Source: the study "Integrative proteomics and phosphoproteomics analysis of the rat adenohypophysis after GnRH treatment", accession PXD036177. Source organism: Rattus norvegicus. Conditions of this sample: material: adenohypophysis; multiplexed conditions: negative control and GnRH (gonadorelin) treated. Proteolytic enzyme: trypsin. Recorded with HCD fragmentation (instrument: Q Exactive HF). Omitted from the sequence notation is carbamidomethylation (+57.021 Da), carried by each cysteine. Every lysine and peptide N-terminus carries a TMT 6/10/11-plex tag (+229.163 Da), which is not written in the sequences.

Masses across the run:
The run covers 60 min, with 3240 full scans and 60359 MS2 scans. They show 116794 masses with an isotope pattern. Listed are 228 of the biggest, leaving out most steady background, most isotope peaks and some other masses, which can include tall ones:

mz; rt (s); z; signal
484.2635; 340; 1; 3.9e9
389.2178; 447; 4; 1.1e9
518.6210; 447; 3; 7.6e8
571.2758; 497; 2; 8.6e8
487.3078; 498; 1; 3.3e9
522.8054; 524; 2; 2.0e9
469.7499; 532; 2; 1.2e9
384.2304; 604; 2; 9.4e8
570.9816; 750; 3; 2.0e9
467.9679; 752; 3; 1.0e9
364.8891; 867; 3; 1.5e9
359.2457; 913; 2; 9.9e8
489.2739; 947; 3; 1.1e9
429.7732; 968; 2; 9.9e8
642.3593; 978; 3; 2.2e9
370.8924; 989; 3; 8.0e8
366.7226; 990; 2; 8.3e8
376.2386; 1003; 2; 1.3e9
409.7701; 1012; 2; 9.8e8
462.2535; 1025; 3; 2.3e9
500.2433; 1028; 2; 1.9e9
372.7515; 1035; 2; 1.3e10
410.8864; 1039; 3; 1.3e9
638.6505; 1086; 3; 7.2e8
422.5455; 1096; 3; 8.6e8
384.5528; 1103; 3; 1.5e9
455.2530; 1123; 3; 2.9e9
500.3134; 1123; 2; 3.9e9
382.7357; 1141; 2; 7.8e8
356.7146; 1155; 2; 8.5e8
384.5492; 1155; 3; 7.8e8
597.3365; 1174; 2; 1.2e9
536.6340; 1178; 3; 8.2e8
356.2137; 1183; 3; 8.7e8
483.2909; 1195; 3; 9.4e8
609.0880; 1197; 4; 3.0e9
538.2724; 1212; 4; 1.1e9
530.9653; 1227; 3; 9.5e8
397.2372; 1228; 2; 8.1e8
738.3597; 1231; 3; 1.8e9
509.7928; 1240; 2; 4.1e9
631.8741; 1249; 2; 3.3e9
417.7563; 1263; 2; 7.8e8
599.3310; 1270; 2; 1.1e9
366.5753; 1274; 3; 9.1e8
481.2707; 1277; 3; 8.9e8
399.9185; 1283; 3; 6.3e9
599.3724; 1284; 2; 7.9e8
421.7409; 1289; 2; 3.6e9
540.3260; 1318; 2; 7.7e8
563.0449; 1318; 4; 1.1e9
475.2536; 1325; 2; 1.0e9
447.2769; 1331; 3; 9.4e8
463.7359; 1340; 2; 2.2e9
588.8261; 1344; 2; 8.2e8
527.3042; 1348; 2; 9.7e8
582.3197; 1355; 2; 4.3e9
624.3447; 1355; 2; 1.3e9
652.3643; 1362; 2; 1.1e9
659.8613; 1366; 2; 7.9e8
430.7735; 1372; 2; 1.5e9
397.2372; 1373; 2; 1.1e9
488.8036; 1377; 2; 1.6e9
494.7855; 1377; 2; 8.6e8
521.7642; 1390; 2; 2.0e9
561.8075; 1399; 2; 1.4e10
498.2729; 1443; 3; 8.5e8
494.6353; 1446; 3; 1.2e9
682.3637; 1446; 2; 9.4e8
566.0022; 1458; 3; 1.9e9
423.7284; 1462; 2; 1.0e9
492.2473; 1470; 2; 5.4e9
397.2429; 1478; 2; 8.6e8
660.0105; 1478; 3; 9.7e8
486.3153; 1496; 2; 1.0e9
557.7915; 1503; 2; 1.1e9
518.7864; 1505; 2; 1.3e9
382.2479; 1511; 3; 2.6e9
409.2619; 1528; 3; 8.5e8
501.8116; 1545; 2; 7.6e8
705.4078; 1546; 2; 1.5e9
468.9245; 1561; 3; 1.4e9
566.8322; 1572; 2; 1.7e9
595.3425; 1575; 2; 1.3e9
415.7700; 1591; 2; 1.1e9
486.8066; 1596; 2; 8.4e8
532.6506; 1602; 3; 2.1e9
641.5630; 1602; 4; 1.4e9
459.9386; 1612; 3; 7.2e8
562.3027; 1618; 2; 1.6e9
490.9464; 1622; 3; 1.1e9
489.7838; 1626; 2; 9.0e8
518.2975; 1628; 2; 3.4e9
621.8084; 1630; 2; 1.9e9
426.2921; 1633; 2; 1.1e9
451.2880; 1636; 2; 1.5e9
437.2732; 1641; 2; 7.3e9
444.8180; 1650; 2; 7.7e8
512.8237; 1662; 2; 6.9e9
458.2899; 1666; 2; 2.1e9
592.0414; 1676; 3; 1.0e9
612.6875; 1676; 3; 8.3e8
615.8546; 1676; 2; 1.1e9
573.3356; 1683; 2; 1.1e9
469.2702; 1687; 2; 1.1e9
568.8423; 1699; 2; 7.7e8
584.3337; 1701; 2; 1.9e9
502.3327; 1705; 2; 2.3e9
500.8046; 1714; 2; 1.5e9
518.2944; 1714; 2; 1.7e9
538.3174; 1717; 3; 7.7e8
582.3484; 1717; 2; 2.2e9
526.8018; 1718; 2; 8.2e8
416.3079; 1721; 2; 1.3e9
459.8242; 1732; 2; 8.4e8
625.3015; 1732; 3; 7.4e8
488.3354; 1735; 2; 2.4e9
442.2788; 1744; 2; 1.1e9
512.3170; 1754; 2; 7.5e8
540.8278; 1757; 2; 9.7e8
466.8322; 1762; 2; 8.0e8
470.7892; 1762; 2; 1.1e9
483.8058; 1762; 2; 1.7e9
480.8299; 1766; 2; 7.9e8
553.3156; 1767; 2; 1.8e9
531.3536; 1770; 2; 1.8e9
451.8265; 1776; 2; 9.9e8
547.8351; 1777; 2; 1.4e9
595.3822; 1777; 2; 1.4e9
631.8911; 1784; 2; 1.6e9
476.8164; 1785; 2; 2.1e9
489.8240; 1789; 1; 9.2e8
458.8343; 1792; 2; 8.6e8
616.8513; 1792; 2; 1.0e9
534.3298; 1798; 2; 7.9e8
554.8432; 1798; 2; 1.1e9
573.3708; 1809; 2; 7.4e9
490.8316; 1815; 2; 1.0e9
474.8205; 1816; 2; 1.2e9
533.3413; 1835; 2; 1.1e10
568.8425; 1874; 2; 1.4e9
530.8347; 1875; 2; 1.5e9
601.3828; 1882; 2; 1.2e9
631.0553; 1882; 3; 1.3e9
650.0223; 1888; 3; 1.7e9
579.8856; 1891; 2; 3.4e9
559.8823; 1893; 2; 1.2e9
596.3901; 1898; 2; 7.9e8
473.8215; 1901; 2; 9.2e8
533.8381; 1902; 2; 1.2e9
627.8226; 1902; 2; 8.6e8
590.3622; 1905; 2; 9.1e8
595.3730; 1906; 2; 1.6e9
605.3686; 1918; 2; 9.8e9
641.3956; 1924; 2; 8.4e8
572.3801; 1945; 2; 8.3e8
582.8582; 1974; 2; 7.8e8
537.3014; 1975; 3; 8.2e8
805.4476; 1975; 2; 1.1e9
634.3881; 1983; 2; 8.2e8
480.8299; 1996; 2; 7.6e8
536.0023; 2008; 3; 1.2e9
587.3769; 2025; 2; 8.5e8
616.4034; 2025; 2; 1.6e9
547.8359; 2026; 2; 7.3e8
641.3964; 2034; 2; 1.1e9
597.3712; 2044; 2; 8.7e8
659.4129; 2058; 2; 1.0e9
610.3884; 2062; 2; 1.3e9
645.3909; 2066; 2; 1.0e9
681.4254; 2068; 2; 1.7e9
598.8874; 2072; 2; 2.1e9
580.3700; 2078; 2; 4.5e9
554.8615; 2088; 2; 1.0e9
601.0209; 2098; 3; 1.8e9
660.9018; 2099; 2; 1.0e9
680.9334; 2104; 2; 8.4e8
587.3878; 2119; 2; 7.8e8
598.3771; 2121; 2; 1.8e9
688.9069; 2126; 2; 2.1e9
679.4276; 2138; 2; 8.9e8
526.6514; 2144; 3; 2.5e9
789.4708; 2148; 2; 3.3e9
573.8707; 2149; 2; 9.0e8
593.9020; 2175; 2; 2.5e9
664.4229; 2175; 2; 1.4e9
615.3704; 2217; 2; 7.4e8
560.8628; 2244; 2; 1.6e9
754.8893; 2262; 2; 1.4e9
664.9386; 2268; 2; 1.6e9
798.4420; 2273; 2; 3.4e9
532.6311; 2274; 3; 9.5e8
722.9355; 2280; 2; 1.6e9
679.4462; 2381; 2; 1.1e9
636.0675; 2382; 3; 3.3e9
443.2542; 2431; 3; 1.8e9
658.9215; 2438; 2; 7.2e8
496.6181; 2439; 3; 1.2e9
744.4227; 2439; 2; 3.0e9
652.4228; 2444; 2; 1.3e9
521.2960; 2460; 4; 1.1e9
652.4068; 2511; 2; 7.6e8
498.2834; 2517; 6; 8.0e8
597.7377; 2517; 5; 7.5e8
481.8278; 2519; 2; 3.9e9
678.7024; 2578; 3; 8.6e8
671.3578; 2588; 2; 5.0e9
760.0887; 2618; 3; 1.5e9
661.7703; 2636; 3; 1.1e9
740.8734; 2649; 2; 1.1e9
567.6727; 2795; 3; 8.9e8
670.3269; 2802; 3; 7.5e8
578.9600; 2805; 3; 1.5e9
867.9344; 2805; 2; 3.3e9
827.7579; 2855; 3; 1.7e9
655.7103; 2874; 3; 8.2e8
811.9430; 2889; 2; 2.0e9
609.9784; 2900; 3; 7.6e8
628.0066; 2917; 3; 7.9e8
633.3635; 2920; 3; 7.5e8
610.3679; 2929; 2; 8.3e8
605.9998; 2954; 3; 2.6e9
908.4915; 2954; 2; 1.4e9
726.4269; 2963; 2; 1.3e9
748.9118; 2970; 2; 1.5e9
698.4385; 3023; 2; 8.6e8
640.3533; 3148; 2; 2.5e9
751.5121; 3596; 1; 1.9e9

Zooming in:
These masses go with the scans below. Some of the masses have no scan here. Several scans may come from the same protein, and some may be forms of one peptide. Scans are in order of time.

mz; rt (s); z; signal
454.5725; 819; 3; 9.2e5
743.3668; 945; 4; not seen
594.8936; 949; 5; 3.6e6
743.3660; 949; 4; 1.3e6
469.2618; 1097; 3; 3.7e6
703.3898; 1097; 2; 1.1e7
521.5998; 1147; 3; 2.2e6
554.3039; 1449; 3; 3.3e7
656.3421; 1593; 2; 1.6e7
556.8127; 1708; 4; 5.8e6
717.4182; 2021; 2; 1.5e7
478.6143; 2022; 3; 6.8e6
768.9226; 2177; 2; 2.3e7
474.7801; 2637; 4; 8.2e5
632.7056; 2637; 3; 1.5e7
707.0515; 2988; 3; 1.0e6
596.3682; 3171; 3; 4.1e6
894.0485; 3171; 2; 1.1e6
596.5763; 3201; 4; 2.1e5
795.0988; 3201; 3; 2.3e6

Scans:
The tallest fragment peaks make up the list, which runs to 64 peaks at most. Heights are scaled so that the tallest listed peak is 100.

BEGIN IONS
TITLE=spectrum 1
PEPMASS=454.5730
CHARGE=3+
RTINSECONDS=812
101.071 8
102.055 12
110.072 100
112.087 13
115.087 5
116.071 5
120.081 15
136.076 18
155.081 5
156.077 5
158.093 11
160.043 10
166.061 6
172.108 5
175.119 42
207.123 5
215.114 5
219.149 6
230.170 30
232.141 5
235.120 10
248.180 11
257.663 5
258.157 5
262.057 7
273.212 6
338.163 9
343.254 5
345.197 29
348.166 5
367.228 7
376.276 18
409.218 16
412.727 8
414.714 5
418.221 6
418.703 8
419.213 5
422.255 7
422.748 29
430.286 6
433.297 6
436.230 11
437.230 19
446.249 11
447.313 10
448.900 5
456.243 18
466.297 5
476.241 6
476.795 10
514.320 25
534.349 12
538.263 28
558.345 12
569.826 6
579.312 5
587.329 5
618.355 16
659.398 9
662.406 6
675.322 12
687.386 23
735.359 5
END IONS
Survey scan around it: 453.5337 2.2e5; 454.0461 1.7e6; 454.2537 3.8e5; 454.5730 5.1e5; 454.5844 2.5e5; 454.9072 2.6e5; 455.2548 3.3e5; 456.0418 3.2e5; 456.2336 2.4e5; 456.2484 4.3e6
Fragment assignments:
ion	m/z
y1 +R	175.119
y3 +AY	409.218
y4 +Q[Deamidated]	538.263
y5 +H	675.322
y5++	338.163
b1 +L	343.254
b2 +S	430.286
b3 +Q	558.345
b4 +E	687.386
b5++ +H	412.727
y1-NH3	158.093
parent-NH3+++	448.900
immonium Q	101.071
immonium E	102.055
immonium H	110.072
immonium R-NH3	112.087
immonium Y	136.076
tag ion	230.170
Call: LSQEHQ[Deamidated]AYR - firm
Protein: Bis(5'-nucleosyl)-tetraphosphatase [asymmetrical] (Nudt2, Q6PEC0)

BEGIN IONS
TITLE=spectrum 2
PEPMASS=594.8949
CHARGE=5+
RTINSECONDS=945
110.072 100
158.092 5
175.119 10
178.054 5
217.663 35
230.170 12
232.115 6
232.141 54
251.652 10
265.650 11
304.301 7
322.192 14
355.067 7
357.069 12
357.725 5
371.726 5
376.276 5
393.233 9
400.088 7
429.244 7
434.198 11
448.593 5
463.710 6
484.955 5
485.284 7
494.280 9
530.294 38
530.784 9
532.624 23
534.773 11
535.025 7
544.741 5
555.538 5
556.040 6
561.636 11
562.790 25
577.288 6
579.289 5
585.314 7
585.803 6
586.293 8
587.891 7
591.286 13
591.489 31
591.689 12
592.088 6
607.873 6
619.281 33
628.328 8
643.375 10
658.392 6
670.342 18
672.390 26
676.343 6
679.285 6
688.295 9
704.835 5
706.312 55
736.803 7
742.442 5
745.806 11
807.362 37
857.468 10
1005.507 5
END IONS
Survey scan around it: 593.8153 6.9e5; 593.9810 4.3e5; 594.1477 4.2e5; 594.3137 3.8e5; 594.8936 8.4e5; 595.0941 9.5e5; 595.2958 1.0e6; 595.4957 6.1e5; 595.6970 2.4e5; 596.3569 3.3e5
Fragment assignments:
ion	m/z
y1 +R	175.119
y2 +G	232.141
y4 +SN[Deamidated]	434.198
y6 +GQ	619.281
y7 +S	706.312
y8 +T	807.362
y11++ +GSH	544.741
y14++ +SAE	688.295
y15++ +D	745.806
b1 +Y	393.233
b2 +H	530.294
b2++	265.650
b3 +L	643.375
b3++	322.192
b4 +V	742.442
b4++	371.726
b5 +D	857.468
b5++	429.244
b6++ +K	607.873
b7++ +E	672.390
b7+++	448.593
b8+++ +H	494.280
b9+++ +D	532.624
b10+++ +S	561.636
b11+++ +A	585.314
b12+++ +E	628.328
b14+++ +GS	676.343
y1-NH3	158.092
y9-H2O++	463.710
y14-H2O++	679.285
y15-H2O++	736.803
b14-NH3++	1005.507
parent-H2O^5	591.286
parent-NH3^5	591.489
immonium H	110.072
tag ion	230.170
parent-NH3^5 isotope	591.689
Call: YHLVDKEHDSAEGSHTSGQSN[Deamidated]GR - firm
Protein: Protein argonaute-2 (Ago2, Q9QZ81)

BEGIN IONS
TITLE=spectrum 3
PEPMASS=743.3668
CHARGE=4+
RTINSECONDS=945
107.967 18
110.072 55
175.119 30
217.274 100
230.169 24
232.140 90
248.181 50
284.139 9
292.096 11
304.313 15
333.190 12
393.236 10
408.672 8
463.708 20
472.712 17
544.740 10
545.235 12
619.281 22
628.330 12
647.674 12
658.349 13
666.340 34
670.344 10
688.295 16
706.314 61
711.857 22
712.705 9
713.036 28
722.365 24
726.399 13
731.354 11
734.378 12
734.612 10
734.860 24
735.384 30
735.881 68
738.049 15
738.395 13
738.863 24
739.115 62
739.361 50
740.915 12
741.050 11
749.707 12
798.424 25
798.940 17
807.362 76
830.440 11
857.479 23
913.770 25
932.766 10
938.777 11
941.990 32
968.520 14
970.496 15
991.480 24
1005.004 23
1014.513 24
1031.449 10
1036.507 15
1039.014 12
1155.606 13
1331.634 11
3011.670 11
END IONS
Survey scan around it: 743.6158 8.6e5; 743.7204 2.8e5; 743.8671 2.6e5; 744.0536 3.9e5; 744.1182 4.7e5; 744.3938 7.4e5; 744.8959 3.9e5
The same neutral mass as scan 2, at another charge and at about the same time. Recurring here: that scan's b12+++, y1, y2, y6, y7, y8, y11++ and y14++.
Fragment assignments:
ion	m/z
y1 +R	175.119
y2 +G	232.140
y6	619.281
y7 +S	706.314
y8 +T	807.362
y9++ +H	472.712
y10 +S	1031.449
y11++ +G	544.740
y14++ +SAE	688.295
b1 +Y	393.236
b5	857.479
b8++ +KEH	740.915
b9++ +D	798.424
b12++ +SAE	941.990
b12+++	628.330
b13++ +G	970.496
b21+++	913.770
b22+++ +G	932.766
y5-NH3	545.235
y9-H2O++	463.708
b14-H2O++	1005.004
parent-H2O++++	738.863
parent-NH3++++	739.115
immonium H	110.072
tag ion	230.169
parent-NH3++++ isotope	739.361
Call: YHLVDKEHDSAEGSHTSGQSN[Deamidated]GR - firm
Protein: Protein argonaute-2 (Ago2, Q9QZ81)

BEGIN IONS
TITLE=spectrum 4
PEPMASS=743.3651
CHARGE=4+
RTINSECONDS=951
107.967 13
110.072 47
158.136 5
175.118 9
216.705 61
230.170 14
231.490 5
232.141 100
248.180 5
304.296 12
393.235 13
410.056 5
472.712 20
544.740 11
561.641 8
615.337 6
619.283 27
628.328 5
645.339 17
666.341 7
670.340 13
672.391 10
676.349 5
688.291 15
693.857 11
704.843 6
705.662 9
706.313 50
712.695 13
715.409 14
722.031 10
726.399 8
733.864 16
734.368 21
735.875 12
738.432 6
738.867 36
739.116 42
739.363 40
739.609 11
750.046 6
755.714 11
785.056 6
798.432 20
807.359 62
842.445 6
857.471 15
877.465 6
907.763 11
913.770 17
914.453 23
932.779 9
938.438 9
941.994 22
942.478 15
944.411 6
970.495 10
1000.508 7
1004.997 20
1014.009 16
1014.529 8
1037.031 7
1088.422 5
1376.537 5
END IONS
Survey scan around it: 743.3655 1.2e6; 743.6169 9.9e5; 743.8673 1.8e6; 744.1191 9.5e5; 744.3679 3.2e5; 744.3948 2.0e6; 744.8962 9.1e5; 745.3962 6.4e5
The same precursor as scan 3 and at about the same time. Shared peaks include scan 3's y1, y2, y6, y7, y8, y9++, y11++ and y14++.
Fragment assignments:
ion	m/z
y1 +R	175.118
y2 +G	232.141
y6	619.283
y7 +S	706.313
y8 +T	807.359
y9 +H	944.411
y9++	472.712
y11++ +GS	544.740
y14++ +SAE	688.291
b1 +Y	393.235
b5	857.471
b7++ +KE	672.391
b9++ +HD	798.432
b10+++ +S	561.641
b11++ +A	877.465
b12++ +E	941.994
b12+++	628.328
b13++ +G	970.495
b14++ +S	1014.009
b14+++	676.349
b15+++ +H	722.031
b16+++ +T	755.714
b21+++	913.770
b22+++ +G	932.779
b14-H2O++	1004.997
parent-H2O++++	738.867
parent-NH3++++	739.116
immonium H	110.072
tag ion	230.170
parent-NH3++++ isotope	739.363
parent-NH3++++ 2nd isotope	739.609
Call: YHLVDKEHDSAEGSHTSGQSN[Deamidated]GR - firm
Protein: Protein argonaute-2 (Ago2, Q9QZ81)

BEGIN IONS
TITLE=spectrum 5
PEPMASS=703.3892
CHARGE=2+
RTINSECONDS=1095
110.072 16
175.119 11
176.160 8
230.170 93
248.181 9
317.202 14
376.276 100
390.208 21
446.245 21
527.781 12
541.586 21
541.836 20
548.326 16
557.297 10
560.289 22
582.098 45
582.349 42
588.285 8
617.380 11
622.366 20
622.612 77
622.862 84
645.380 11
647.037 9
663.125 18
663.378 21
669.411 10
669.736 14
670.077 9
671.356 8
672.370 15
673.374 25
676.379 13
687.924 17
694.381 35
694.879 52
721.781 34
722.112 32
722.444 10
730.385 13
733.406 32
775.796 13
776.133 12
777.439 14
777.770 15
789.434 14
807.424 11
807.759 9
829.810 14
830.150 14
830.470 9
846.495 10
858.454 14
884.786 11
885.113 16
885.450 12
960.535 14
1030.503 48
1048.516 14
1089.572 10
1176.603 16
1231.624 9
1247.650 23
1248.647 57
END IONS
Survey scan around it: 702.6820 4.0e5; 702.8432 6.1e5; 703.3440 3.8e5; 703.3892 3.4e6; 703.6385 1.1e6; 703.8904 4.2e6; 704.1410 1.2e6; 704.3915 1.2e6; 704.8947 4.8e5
Fragment assignments:
ion	m/z
y1 +K	376.276
y3 +GD	548.326
y4 +Q	676.379
y5 +G	733.406
y6 +L	846.495
y7 +N	960.535
y8 +E	1089.572
b1 +S	317.202
b2 +E	446.245
b3 +N	560.289
b4 +L	673.374
b6 +GQ	858.454
b8 +GD	1030.503
a4	645.380
parent-H2O++	694.381
parent-NH3++	694.879
tag ion	230.170
Call: SENLGQGDK - firm
Protein: Replication protein A subunit (Rpa1, Q7TP21)

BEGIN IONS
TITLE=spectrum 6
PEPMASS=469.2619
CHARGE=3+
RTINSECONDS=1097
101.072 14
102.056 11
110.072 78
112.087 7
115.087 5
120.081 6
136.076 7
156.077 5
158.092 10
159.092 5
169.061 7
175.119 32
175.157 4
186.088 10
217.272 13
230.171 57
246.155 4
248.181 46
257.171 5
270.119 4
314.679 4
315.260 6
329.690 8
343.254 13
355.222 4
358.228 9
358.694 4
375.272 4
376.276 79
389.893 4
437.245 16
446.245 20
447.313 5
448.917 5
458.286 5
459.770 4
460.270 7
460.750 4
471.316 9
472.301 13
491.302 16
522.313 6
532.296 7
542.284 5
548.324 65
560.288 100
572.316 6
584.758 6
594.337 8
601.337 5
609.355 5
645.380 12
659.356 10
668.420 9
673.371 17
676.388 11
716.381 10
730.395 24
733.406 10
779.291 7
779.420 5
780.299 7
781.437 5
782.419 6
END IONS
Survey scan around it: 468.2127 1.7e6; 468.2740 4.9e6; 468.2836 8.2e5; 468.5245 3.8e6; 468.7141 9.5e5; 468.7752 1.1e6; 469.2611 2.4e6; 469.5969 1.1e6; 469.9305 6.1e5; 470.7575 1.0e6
The same neutral mass as scan 5, at another charge and at about the same time. Shared peaks include scan 5's b2, b3, b4, y1, y3, y4 and y5.
Fragment assignments:
ion	m/z
y1 +K	376.276
y2 +D	491.302
y2++	246.155
y3 +G	548.324
y4 +Q	676.388
y5 +G	733.406
b2 +SE	446.245
b3 +N	560.288
b4 +L	673.371
b5 +G	730.395
y4-NH3	659.356
y4-H2O++	329.690
y5-NH3	716.381
y5-NH3++	358.694
a3	532.296
a4	645.380
GQ-CO internal	158.092
GQ internal	186.088
immonium Q	101.072
immonium E	102.056
tag ion	230.171
Call: SENLGQGDK - firm
Protein: Replication protein A subunit (Rpa1, Q7TP21)

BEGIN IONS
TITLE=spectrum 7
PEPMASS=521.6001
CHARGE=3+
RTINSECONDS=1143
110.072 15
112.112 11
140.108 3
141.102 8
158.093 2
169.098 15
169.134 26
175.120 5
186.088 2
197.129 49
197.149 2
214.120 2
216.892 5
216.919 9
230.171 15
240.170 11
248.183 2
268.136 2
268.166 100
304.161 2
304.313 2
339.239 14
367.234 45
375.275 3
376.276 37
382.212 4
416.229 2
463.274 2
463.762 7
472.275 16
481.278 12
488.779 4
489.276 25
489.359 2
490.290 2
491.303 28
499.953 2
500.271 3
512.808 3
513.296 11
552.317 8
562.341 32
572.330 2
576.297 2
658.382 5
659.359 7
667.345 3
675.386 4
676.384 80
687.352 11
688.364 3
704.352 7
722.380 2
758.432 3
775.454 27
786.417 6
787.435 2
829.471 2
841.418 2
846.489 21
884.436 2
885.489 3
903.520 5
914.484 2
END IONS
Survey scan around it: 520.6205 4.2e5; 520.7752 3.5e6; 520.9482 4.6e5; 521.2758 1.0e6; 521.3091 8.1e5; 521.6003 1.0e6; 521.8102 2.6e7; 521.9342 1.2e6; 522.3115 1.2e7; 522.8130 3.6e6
Fragment assignments:
ion	m/z
y1 +R	175.120
y4 +QCI	576.297
y5 +Q	704.352
y6 +H	841.418
b4	722.380
y1-NH3	158.093
b4-CH4SO	658.382
parent-CH4SO+++	500.271
immonium H	110.072
tag ion	230.171
Call: M[Oxidation]MTLHQQCIR - fair; else MM[Oxidation]TLHQQCIR - speculative
The peaks do not settle the modification site.
Protein: Elongin-A (Eloa, Q63187)

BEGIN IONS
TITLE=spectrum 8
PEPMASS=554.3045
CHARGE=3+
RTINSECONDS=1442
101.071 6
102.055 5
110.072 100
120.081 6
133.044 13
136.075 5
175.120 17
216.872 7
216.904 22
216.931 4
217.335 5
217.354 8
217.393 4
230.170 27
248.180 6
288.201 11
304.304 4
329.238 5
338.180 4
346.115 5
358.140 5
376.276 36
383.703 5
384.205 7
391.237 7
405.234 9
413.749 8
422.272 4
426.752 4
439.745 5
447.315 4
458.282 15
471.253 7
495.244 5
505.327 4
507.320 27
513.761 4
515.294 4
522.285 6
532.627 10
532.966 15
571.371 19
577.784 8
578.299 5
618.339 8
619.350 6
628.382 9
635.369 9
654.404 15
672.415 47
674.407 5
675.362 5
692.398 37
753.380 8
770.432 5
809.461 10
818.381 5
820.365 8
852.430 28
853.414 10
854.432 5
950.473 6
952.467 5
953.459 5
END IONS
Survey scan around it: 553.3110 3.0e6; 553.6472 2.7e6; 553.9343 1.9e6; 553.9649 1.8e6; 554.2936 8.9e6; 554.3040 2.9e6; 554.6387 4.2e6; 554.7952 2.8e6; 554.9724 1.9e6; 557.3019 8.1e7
Fragment assignments:
ion	m/z
y1 +K	376.276
y2 +M	507.320
y3 +Q	635.369
y4 +G	692.398
y5 +C	852.430
y6++ +H	495.244
b1 +V	329.238
b2 +E	458.282
b3 +I	571.371
b4 +T	672.415
b5 +H	809.461
b5++	405.234
b7++ +CG	513.761
b8++ +Q	577.784
y3-NH3	618.339
y4-NH3	675.362
b4-H2O	654.404
immonium Q	101.071
immonium E	102.055
immonium H	110.072
immonium C(cam)	133.044
tag ion	230.170
Call: VEITHCGQMK - firm
Protein: Protein argonaute-2 (Ago2, Q9QZ81)

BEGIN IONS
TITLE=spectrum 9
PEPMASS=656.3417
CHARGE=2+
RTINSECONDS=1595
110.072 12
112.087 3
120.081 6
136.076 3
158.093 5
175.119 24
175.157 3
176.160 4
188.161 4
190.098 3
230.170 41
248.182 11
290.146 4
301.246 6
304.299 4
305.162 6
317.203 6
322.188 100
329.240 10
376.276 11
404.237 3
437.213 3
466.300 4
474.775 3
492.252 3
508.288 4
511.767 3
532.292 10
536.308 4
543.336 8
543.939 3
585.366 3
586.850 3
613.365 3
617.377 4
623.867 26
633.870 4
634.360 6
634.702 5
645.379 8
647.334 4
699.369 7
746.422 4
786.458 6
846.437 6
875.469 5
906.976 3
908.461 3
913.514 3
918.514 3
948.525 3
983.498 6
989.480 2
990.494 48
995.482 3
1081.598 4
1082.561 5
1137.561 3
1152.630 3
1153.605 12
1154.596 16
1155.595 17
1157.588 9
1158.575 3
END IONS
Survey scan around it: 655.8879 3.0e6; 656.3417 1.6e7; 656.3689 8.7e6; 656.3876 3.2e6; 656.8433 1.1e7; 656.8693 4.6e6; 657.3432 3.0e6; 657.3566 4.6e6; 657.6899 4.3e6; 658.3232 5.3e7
Fragment assignments:
ion	m/z
y1 +R	175.119
y2 +F	322.188
y3 +D	437.213
y8	995.482
b1 +S	317.203
b2 +S	404.237
b3 +Q	532.292
b4 +I	645.379
b5 +T	746.422
b6 +E	875.469
b7 +D	990.494
b8 +F	1137.561
y1-NH3	158.093
y2-NH3	305.162
parent-H2O++	647.334
immonium R-NH3	112.087
immonium F	120.081
tag ion	230.170
Call: SSQITEDFR - firm
Protein: Acyl-CoA 6-desaturase (Fads2, Q9Z122)

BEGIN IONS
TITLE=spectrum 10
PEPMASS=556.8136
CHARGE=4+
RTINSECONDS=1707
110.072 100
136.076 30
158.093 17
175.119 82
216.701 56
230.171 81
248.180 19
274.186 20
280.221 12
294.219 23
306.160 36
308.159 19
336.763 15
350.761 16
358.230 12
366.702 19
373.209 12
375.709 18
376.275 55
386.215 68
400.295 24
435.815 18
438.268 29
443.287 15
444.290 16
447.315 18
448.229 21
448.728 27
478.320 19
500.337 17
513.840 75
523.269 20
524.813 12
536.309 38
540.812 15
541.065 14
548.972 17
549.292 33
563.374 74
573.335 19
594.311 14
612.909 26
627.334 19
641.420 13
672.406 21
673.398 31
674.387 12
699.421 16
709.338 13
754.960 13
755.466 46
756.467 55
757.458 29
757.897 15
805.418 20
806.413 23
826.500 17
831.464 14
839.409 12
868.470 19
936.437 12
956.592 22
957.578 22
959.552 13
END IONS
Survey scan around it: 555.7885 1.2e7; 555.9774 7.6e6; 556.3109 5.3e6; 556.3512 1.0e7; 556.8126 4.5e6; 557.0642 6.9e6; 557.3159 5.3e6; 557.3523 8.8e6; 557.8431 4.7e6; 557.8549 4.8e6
Fragment assignments:
ion	m/z
y1 +R	175.119
y3 +PN	386.215
y4 +H	523.269
y5 +A	594.311
y6 +D	709.338
b1++ +K	294.219
b5++	478.320
b6++ +A	513.840
b7++ +V	563.374
b8++ +V	612.909
b9++ +G	641.420
y1-NH3	158.093
parent-CH4SO++++	540.812
immonium H	110.072
tag ion	230.171
parent-CH4SO++++ isotope	541.065
Call: KPSIAAVVGSM[Oxidation]DAHPNR - firm
Protein: Protein argonaute-2 (Ago2, Q9QZ81)

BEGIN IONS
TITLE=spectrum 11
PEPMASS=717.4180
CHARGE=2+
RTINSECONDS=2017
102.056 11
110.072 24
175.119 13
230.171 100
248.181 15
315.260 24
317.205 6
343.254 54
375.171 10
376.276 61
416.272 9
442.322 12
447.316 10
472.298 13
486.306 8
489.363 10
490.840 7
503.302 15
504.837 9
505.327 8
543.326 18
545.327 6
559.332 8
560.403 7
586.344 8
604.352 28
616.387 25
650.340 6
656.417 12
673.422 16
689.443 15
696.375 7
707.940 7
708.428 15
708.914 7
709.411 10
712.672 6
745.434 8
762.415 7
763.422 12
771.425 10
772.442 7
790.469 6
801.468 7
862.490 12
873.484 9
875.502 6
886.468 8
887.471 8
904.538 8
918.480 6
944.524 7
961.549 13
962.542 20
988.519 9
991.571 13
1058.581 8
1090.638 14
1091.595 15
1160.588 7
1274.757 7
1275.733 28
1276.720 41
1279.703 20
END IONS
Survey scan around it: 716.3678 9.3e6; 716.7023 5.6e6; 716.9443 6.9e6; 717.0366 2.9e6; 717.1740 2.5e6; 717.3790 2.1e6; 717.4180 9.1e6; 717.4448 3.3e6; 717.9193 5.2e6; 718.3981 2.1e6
Fragment assignments:
ion	m/z
y1 +K	376.276
y2 +E	505.327
y4 +EQ	762.415
y5 +L	875.502
y6 +S	962.542
y7 +E	1091.595
b1 +I	343.254
b2 +E	472.298
b3 +S	559.332
b5 +LE	801.468
y6-H2O	944.524
a1	315.260
parent-NH3++	708.914
immonium E	102.056
tag ion	230.171
parent-NH3++ isotope	709.411
Call: IESLEQEK - firm
Protein: Protein phosphatase 1 regulatory subunit 12A (Ppp1r12a, Q10728)
Looks chimeric with: SVSTPSEAGSQDDLGPLTR, charge 3, m/z 716.03; its peaks: y1 175.119, b2 416.272, y4 486.306, b3 503.302, y5 543.326, b4 604.352, y6 656.417, y8 886.468, b8 988.519

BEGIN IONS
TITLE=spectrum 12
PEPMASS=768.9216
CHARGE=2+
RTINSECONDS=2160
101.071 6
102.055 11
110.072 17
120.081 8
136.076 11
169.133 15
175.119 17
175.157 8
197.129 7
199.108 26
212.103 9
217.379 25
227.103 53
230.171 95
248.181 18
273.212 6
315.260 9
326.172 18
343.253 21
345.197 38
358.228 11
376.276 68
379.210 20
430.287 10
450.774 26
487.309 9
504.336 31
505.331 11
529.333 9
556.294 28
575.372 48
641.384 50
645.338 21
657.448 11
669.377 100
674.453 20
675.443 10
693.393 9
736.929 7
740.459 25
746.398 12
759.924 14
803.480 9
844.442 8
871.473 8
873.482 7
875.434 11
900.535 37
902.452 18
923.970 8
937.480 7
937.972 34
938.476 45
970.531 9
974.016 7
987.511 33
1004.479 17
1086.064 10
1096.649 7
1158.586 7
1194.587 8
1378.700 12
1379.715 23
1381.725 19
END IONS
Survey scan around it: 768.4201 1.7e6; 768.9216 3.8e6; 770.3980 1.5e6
Fragment assignments:
ion	m/z
y1 +K	376.276
y4 +STE	693.393
y6 +ED	937.480
y8 +WA	1194.587
b1 +L	343.253
b2 +W	529.333
b5 +AED	844.442
y2-H2O	487.309
a1	315.260
parent-H2O++	759.924
immonium E	102.055
tag ion	230.171
Call: LWAEDSTEK - good
Protein: Protein phosphatase 1 regulatory subunit 12A (Ppp1r12a, Q10728)

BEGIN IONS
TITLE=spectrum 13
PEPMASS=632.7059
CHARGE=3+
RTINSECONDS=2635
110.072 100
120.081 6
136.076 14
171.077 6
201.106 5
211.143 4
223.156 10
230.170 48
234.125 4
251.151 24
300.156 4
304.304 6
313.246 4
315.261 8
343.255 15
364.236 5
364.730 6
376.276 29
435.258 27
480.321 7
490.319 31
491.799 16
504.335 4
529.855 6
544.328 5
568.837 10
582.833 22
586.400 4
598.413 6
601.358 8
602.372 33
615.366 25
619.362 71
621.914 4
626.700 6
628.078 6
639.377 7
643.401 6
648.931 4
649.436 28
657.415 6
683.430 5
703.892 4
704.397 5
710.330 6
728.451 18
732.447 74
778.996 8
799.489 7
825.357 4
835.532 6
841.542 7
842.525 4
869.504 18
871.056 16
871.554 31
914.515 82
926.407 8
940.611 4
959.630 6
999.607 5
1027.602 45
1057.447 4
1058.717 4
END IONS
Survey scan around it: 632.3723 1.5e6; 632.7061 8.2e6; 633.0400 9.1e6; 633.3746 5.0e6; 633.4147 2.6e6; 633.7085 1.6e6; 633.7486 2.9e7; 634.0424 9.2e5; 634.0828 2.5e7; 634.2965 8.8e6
Fragment assignments:
ion	m/z
y1 +K	376.276
y2 +N	490.319
y3 +E	619.362
y4 +L	732.447
y5 +H	869.504
y5++	435.258
y6++ +L	491.799
b1 +L	343.255
b4 +GSQ	615.366
b5 +L	728.451
b6 +A	799.489
b7 +D	914.515
b8 +L	1027.602
b9++ +H	582.833
b10++ +L	639.377
b11++ +E	703.892
a1	315.261
a8	999.607
parent-H2O+++	626.700
LH-CO internal	223.156
LH internal	251.151
LAD internal	300.156
LHL internal	364.236
immonium H	110.072
tag ion	230.170
b11++ isotope	704.397
Call: LGSQLADLHLENK - firm
Protein: protein-ribulosamine 3-kinase (Fn3krp, F7F739)

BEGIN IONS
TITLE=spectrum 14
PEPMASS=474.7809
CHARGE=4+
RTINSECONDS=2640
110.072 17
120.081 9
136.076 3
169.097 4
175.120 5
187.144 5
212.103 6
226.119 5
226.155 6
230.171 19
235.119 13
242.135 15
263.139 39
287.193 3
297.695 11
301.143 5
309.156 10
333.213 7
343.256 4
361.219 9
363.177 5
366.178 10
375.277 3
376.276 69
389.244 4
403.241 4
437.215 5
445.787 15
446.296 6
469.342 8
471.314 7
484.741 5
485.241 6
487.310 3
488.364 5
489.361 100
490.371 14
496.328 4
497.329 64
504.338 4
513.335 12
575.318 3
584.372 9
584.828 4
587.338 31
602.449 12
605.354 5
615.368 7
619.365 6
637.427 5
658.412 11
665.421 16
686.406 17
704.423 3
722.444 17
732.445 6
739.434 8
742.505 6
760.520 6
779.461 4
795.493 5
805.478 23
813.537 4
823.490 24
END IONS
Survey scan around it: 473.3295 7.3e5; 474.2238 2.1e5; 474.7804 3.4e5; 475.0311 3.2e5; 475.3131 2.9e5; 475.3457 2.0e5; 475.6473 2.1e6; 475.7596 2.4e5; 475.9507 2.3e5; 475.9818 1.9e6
Same neutral mass as scan 13, at another charge and at about the same time. Recurring here: scan 13's b1, b4, y1, y3 and y4.
Fragment assignments:
ion	m/z
y1 +K	376.276
y3 +EN	619.365
y4 +L	732.445
y8++	584.828
b1 +L	343.256
b3 +GS	487.310
b4 +Q	615.368
immonium H	110.072
tag ion	230.171
Call: LGSQLADLHLENK - good
Protein: protein-ribulosamine 3-kinase (Fn3krp, F7F739)
Looks chimeric with: GPLPAGTILK, charge 3, m/z 475.65; its peaks: y2 489.361, b3 497.329, y3 602.449, b5 665.421, b6 722.444, y5 760.520, b7 823.490

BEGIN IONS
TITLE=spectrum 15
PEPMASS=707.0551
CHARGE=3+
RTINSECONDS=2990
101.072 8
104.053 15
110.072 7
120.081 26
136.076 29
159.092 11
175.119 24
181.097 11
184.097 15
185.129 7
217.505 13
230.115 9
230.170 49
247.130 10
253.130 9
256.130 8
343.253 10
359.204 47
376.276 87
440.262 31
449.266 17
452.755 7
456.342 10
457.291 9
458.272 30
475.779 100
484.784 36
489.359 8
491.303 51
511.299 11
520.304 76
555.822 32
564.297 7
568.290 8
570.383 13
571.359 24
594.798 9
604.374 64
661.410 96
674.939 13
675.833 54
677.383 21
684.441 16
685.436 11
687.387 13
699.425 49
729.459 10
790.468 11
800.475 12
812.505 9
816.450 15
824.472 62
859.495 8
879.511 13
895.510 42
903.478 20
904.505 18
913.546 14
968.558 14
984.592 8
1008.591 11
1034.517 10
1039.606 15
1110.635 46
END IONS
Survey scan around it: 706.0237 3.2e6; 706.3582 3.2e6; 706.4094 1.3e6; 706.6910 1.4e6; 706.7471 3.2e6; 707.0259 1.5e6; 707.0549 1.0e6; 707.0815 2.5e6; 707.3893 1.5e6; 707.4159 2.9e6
Fragment assignments:
ion	m/z
y1 +R	175.119
y3 +PS	359.204
y4 +V	458.272
y5 +L	571.359
y6 +L	684.441
y7 +Q	812.505
y8 +T	913.546
y9 +A	984.592
b5	816.450
b6 +S	903.478
b7 +M	1034.517
y4-H2O	440.262
immonium Q	101.072
immonium M	104.053
immonium F	120.081
tag ion	230.170
Call: NLFPDSMTATQLLVPSR - firm
Protein: RNA-binding protein 39 (Rbm39, Q5BJP4)

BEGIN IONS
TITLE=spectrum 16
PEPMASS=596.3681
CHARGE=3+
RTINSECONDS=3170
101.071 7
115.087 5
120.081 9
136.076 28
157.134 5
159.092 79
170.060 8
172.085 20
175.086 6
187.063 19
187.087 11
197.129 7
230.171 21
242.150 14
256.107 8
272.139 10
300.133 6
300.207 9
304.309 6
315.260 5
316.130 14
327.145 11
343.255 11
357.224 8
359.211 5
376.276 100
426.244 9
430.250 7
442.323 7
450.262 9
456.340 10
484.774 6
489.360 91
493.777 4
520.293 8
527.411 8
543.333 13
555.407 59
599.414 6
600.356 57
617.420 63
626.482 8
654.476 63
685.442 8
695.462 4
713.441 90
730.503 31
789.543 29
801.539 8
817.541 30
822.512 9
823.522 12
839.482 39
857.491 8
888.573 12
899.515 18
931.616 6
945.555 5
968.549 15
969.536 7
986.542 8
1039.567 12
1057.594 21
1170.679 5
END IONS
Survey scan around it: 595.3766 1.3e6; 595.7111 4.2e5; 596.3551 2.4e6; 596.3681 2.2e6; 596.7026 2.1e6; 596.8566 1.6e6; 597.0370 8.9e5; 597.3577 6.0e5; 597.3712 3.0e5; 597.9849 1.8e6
Fragment assignments:
ion	m/z
y1 +K	376.276
y2 +L	489.360
y3 +Q	617.420
y4 +L	730.503
y5 +A	801.539
y6 +S	888.573
b1 +E	359.211
b2 +A	430.250
b3 +L	543.333
b4 +G	600.356
b5 +L	713.441
b6 +W	899.515
b7 +S	986.542
b8 +A	1057.594
b9 +L	1170.679
b7-H2O	968.549
a5	685.442
LQ internal	242.150
immonium Q	101.071
immonium W	159.092
tag ion	230.171
Call: EALGLWSALQLK - firm
Protein: protein-ribulosamine 3-kinase (Fn3krp, F7F739)

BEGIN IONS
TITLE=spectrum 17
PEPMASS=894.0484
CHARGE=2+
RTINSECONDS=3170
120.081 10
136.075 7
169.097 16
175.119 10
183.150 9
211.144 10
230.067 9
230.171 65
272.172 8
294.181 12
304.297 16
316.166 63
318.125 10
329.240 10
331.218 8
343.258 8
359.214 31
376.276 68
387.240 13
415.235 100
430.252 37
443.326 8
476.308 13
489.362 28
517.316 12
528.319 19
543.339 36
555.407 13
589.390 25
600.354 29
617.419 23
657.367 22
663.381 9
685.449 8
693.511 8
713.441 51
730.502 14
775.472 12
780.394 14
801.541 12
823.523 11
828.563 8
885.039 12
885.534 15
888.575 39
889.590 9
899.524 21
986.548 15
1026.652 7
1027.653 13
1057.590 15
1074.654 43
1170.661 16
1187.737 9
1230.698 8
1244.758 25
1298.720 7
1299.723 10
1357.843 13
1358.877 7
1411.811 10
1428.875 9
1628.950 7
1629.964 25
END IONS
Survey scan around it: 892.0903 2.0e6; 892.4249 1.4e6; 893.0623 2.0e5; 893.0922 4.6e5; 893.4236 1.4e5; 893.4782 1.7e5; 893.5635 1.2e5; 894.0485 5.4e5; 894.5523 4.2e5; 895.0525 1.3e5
Same neutral mass as scan 16, at another charge and at about the same time. Shared peaks include scan 16's b8, b9, y1, y2, y3, y4, y5 and y6.
Fragment assignments:
ion	m/z
y1 +K	376.276
y2 +L	489.362
y3 +Q	617.419
y4 +L	730.502
y5 +A	801.541
y6 +S	888.575
y7 +W	1074.654
y8 +L	1187.737
y9 +G	1244.758
y10 +L	1357.843
y11 +A	1428.875
b1 +E	359.214
b2 +A	430.252
b3 +L	543.339
b4 +G	600.354
b5 +L	713.441
b6 +W	899.524
b7 +S	986.548
b8 +A	1057.590
b9 +L	1170.661
b10 +Q	1298.720
b11 +L	1411.811
a1	331.218
a5	685.449
parent-H2O++	885.039
parent-NH3++	885.534
tag ion	230.171
b10 isotope	1299.723
Call: EALGLWSALQLK - firm
Protein: protein-ribulosamine 3-kinase (Fn3krp, F7F739)

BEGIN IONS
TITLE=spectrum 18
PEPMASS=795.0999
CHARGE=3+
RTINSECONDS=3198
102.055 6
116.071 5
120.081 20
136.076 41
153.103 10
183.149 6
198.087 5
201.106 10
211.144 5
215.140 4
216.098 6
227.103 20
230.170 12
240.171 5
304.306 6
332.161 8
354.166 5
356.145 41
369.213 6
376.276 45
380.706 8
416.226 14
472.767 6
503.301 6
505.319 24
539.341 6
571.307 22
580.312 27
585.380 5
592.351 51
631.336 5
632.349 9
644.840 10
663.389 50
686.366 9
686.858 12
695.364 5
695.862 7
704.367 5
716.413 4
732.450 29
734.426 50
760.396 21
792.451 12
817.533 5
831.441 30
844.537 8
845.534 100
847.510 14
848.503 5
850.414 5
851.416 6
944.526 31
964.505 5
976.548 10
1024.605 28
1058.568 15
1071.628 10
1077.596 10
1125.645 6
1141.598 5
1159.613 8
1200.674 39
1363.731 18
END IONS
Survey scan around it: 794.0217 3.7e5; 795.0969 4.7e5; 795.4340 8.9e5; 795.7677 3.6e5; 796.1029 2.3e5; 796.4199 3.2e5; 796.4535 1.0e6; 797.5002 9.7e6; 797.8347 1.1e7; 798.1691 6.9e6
Fragment assignments:
ion	m/z
y1 +K	376.276
y2 +E	505.319
y3 +S	592.351
y4 +A	663.389
y5 +A	734.426
y6 +I	847.510
y7 +E	976.548
y8 +T	1077.596
b3 +SSV	503.301
b4 +E	632.349
b5 +Q	760.396
b6 +A	831.441
b7 +L	944.526
b8 +N	1058.568
b9 +T	1159.613
y5-H2O	716.413
b9-H2O	1141.598
immonium E	102.055
immonium F	120.081
tag ion	230.170
Call: SSVEQALNTFTEIAASEK - firm
Protein: Tetratricopeptide repeat domain 21B (Ttc21b, A0A8I6GBB8)

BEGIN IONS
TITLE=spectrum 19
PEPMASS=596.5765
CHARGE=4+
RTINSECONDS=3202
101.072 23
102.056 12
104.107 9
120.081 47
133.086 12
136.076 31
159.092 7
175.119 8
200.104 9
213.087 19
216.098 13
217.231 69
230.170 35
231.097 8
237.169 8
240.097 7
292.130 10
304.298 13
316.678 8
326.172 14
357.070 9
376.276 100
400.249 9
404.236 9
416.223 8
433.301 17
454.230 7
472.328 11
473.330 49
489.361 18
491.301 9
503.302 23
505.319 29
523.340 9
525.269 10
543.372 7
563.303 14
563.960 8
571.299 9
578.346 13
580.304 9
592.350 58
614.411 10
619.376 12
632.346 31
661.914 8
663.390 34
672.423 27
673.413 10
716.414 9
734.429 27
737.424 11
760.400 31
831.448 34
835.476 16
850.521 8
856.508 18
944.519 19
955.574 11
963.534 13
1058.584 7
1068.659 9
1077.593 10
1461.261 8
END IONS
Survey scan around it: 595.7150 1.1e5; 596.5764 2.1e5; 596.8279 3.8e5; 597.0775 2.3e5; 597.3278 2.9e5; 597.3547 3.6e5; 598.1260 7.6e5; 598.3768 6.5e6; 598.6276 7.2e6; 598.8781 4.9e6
Same neutral mass as scan 18, in a different charge state and at about the same time. Recurring here: scan 18's b7, b8, y1, y2, y3, y4, y5 and y8.
Fragment assignments:
ion	m/z
y1 +K	376.276
y2 +E	505.319
y3 +S	592.350
y4 +A	663.390
y5 +A	734.429
y8 +TEI	1077.593
b2 +SS	404.236
b3 +V	503.302
b4 +E	632.346
b5 +Q	760.400
b6 +A	831.448
b7 +L	944.519
b8 +N	1058.584
y5-H2O	716.414
QA internal	200.104
TE-H2O internal	213.087
NT internal	216.098
TE internal	231.097
immonium Q	101.072
immonium E	102.056
immonium F	120.081
tag ion	230.170
Call: SSVEQALNTFTEIAASEK - firm
Protein: Tetratricopeptide repeat domain 21B (Ttc21b, A0A8I6GBB8)

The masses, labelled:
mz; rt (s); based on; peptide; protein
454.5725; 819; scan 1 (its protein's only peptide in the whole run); LSQEHQ[Deamidated]AYR; Nudt2 (rests on one peptide)
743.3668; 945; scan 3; YHLVDKEHDSAEGSHTSGQSN[Deamidated]GR; Ago2
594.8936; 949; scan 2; YHLVDKEHDSAEGSHTSGQSN[Deamidated]GR; Ago2
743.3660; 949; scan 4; YHLVDKEHDSAEGSHTSGQSN[Deamidated]GR; Ago2
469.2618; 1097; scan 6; SENLGQGDK; Rpa1
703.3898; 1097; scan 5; SENLGQGDK; Rpa1
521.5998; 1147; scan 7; M[Oxidation]MTLHQQCIR (site uncertain); Eloa
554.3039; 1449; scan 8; VEITHCGQMK; Ago2
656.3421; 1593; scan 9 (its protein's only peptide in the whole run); SSQITEDFR; Fads2 (rests on one peptide)
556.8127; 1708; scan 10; KPSIAAVVGSM[Oxidation]DAHPNR; Ago2
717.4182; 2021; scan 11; IESLEQEK; Ppp1r12a
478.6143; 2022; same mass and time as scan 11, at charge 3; IESLEQEK; Ppp1r12a
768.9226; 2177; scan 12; LWAEDSTEK; Ppp1r12a
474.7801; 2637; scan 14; LGSQLADLHLENK; Fn3krp
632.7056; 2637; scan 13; LGSQLADLHLENK; Fn3krp
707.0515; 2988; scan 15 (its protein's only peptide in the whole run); NLFPDSMTATQLLVPSR; Rbm39 (rests on one peptide)
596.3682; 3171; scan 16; EALGLWSALQLK; Fn3krp
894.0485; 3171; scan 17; EALGLWSALQLK; Fn3krp
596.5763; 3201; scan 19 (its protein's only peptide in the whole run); SSVEQALNTFTEIAASEK; Ttc21b (rests on one peptide)
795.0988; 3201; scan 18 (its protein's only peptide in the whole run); SSVEQALNTFTEIAASEK; Ttc21b (rests on one peptide)

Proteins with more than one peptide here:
- Scans 2, 3, 4, 8 and 10: 3 peptides of Protein argonaute-2 (Ago2, Q9QZ81). These scans cover residues 268-277, 609-625 and 816-838 of its 860 residues.
- Scans 11 and 12: 2 peptides of Protein phosphatase 1 regulatory subunit 12A (Ppp1r12a, Q10728). These scans cover residues 334-341 and 613-621 of its 1032 residues.
- Scans 13, 14, 16 and 17: 2 peptides of protein-ribulosamine 3-kinase (Fn3krp, F7F739). These scans cover residues 629-641 and 714-725 of its 835 residues.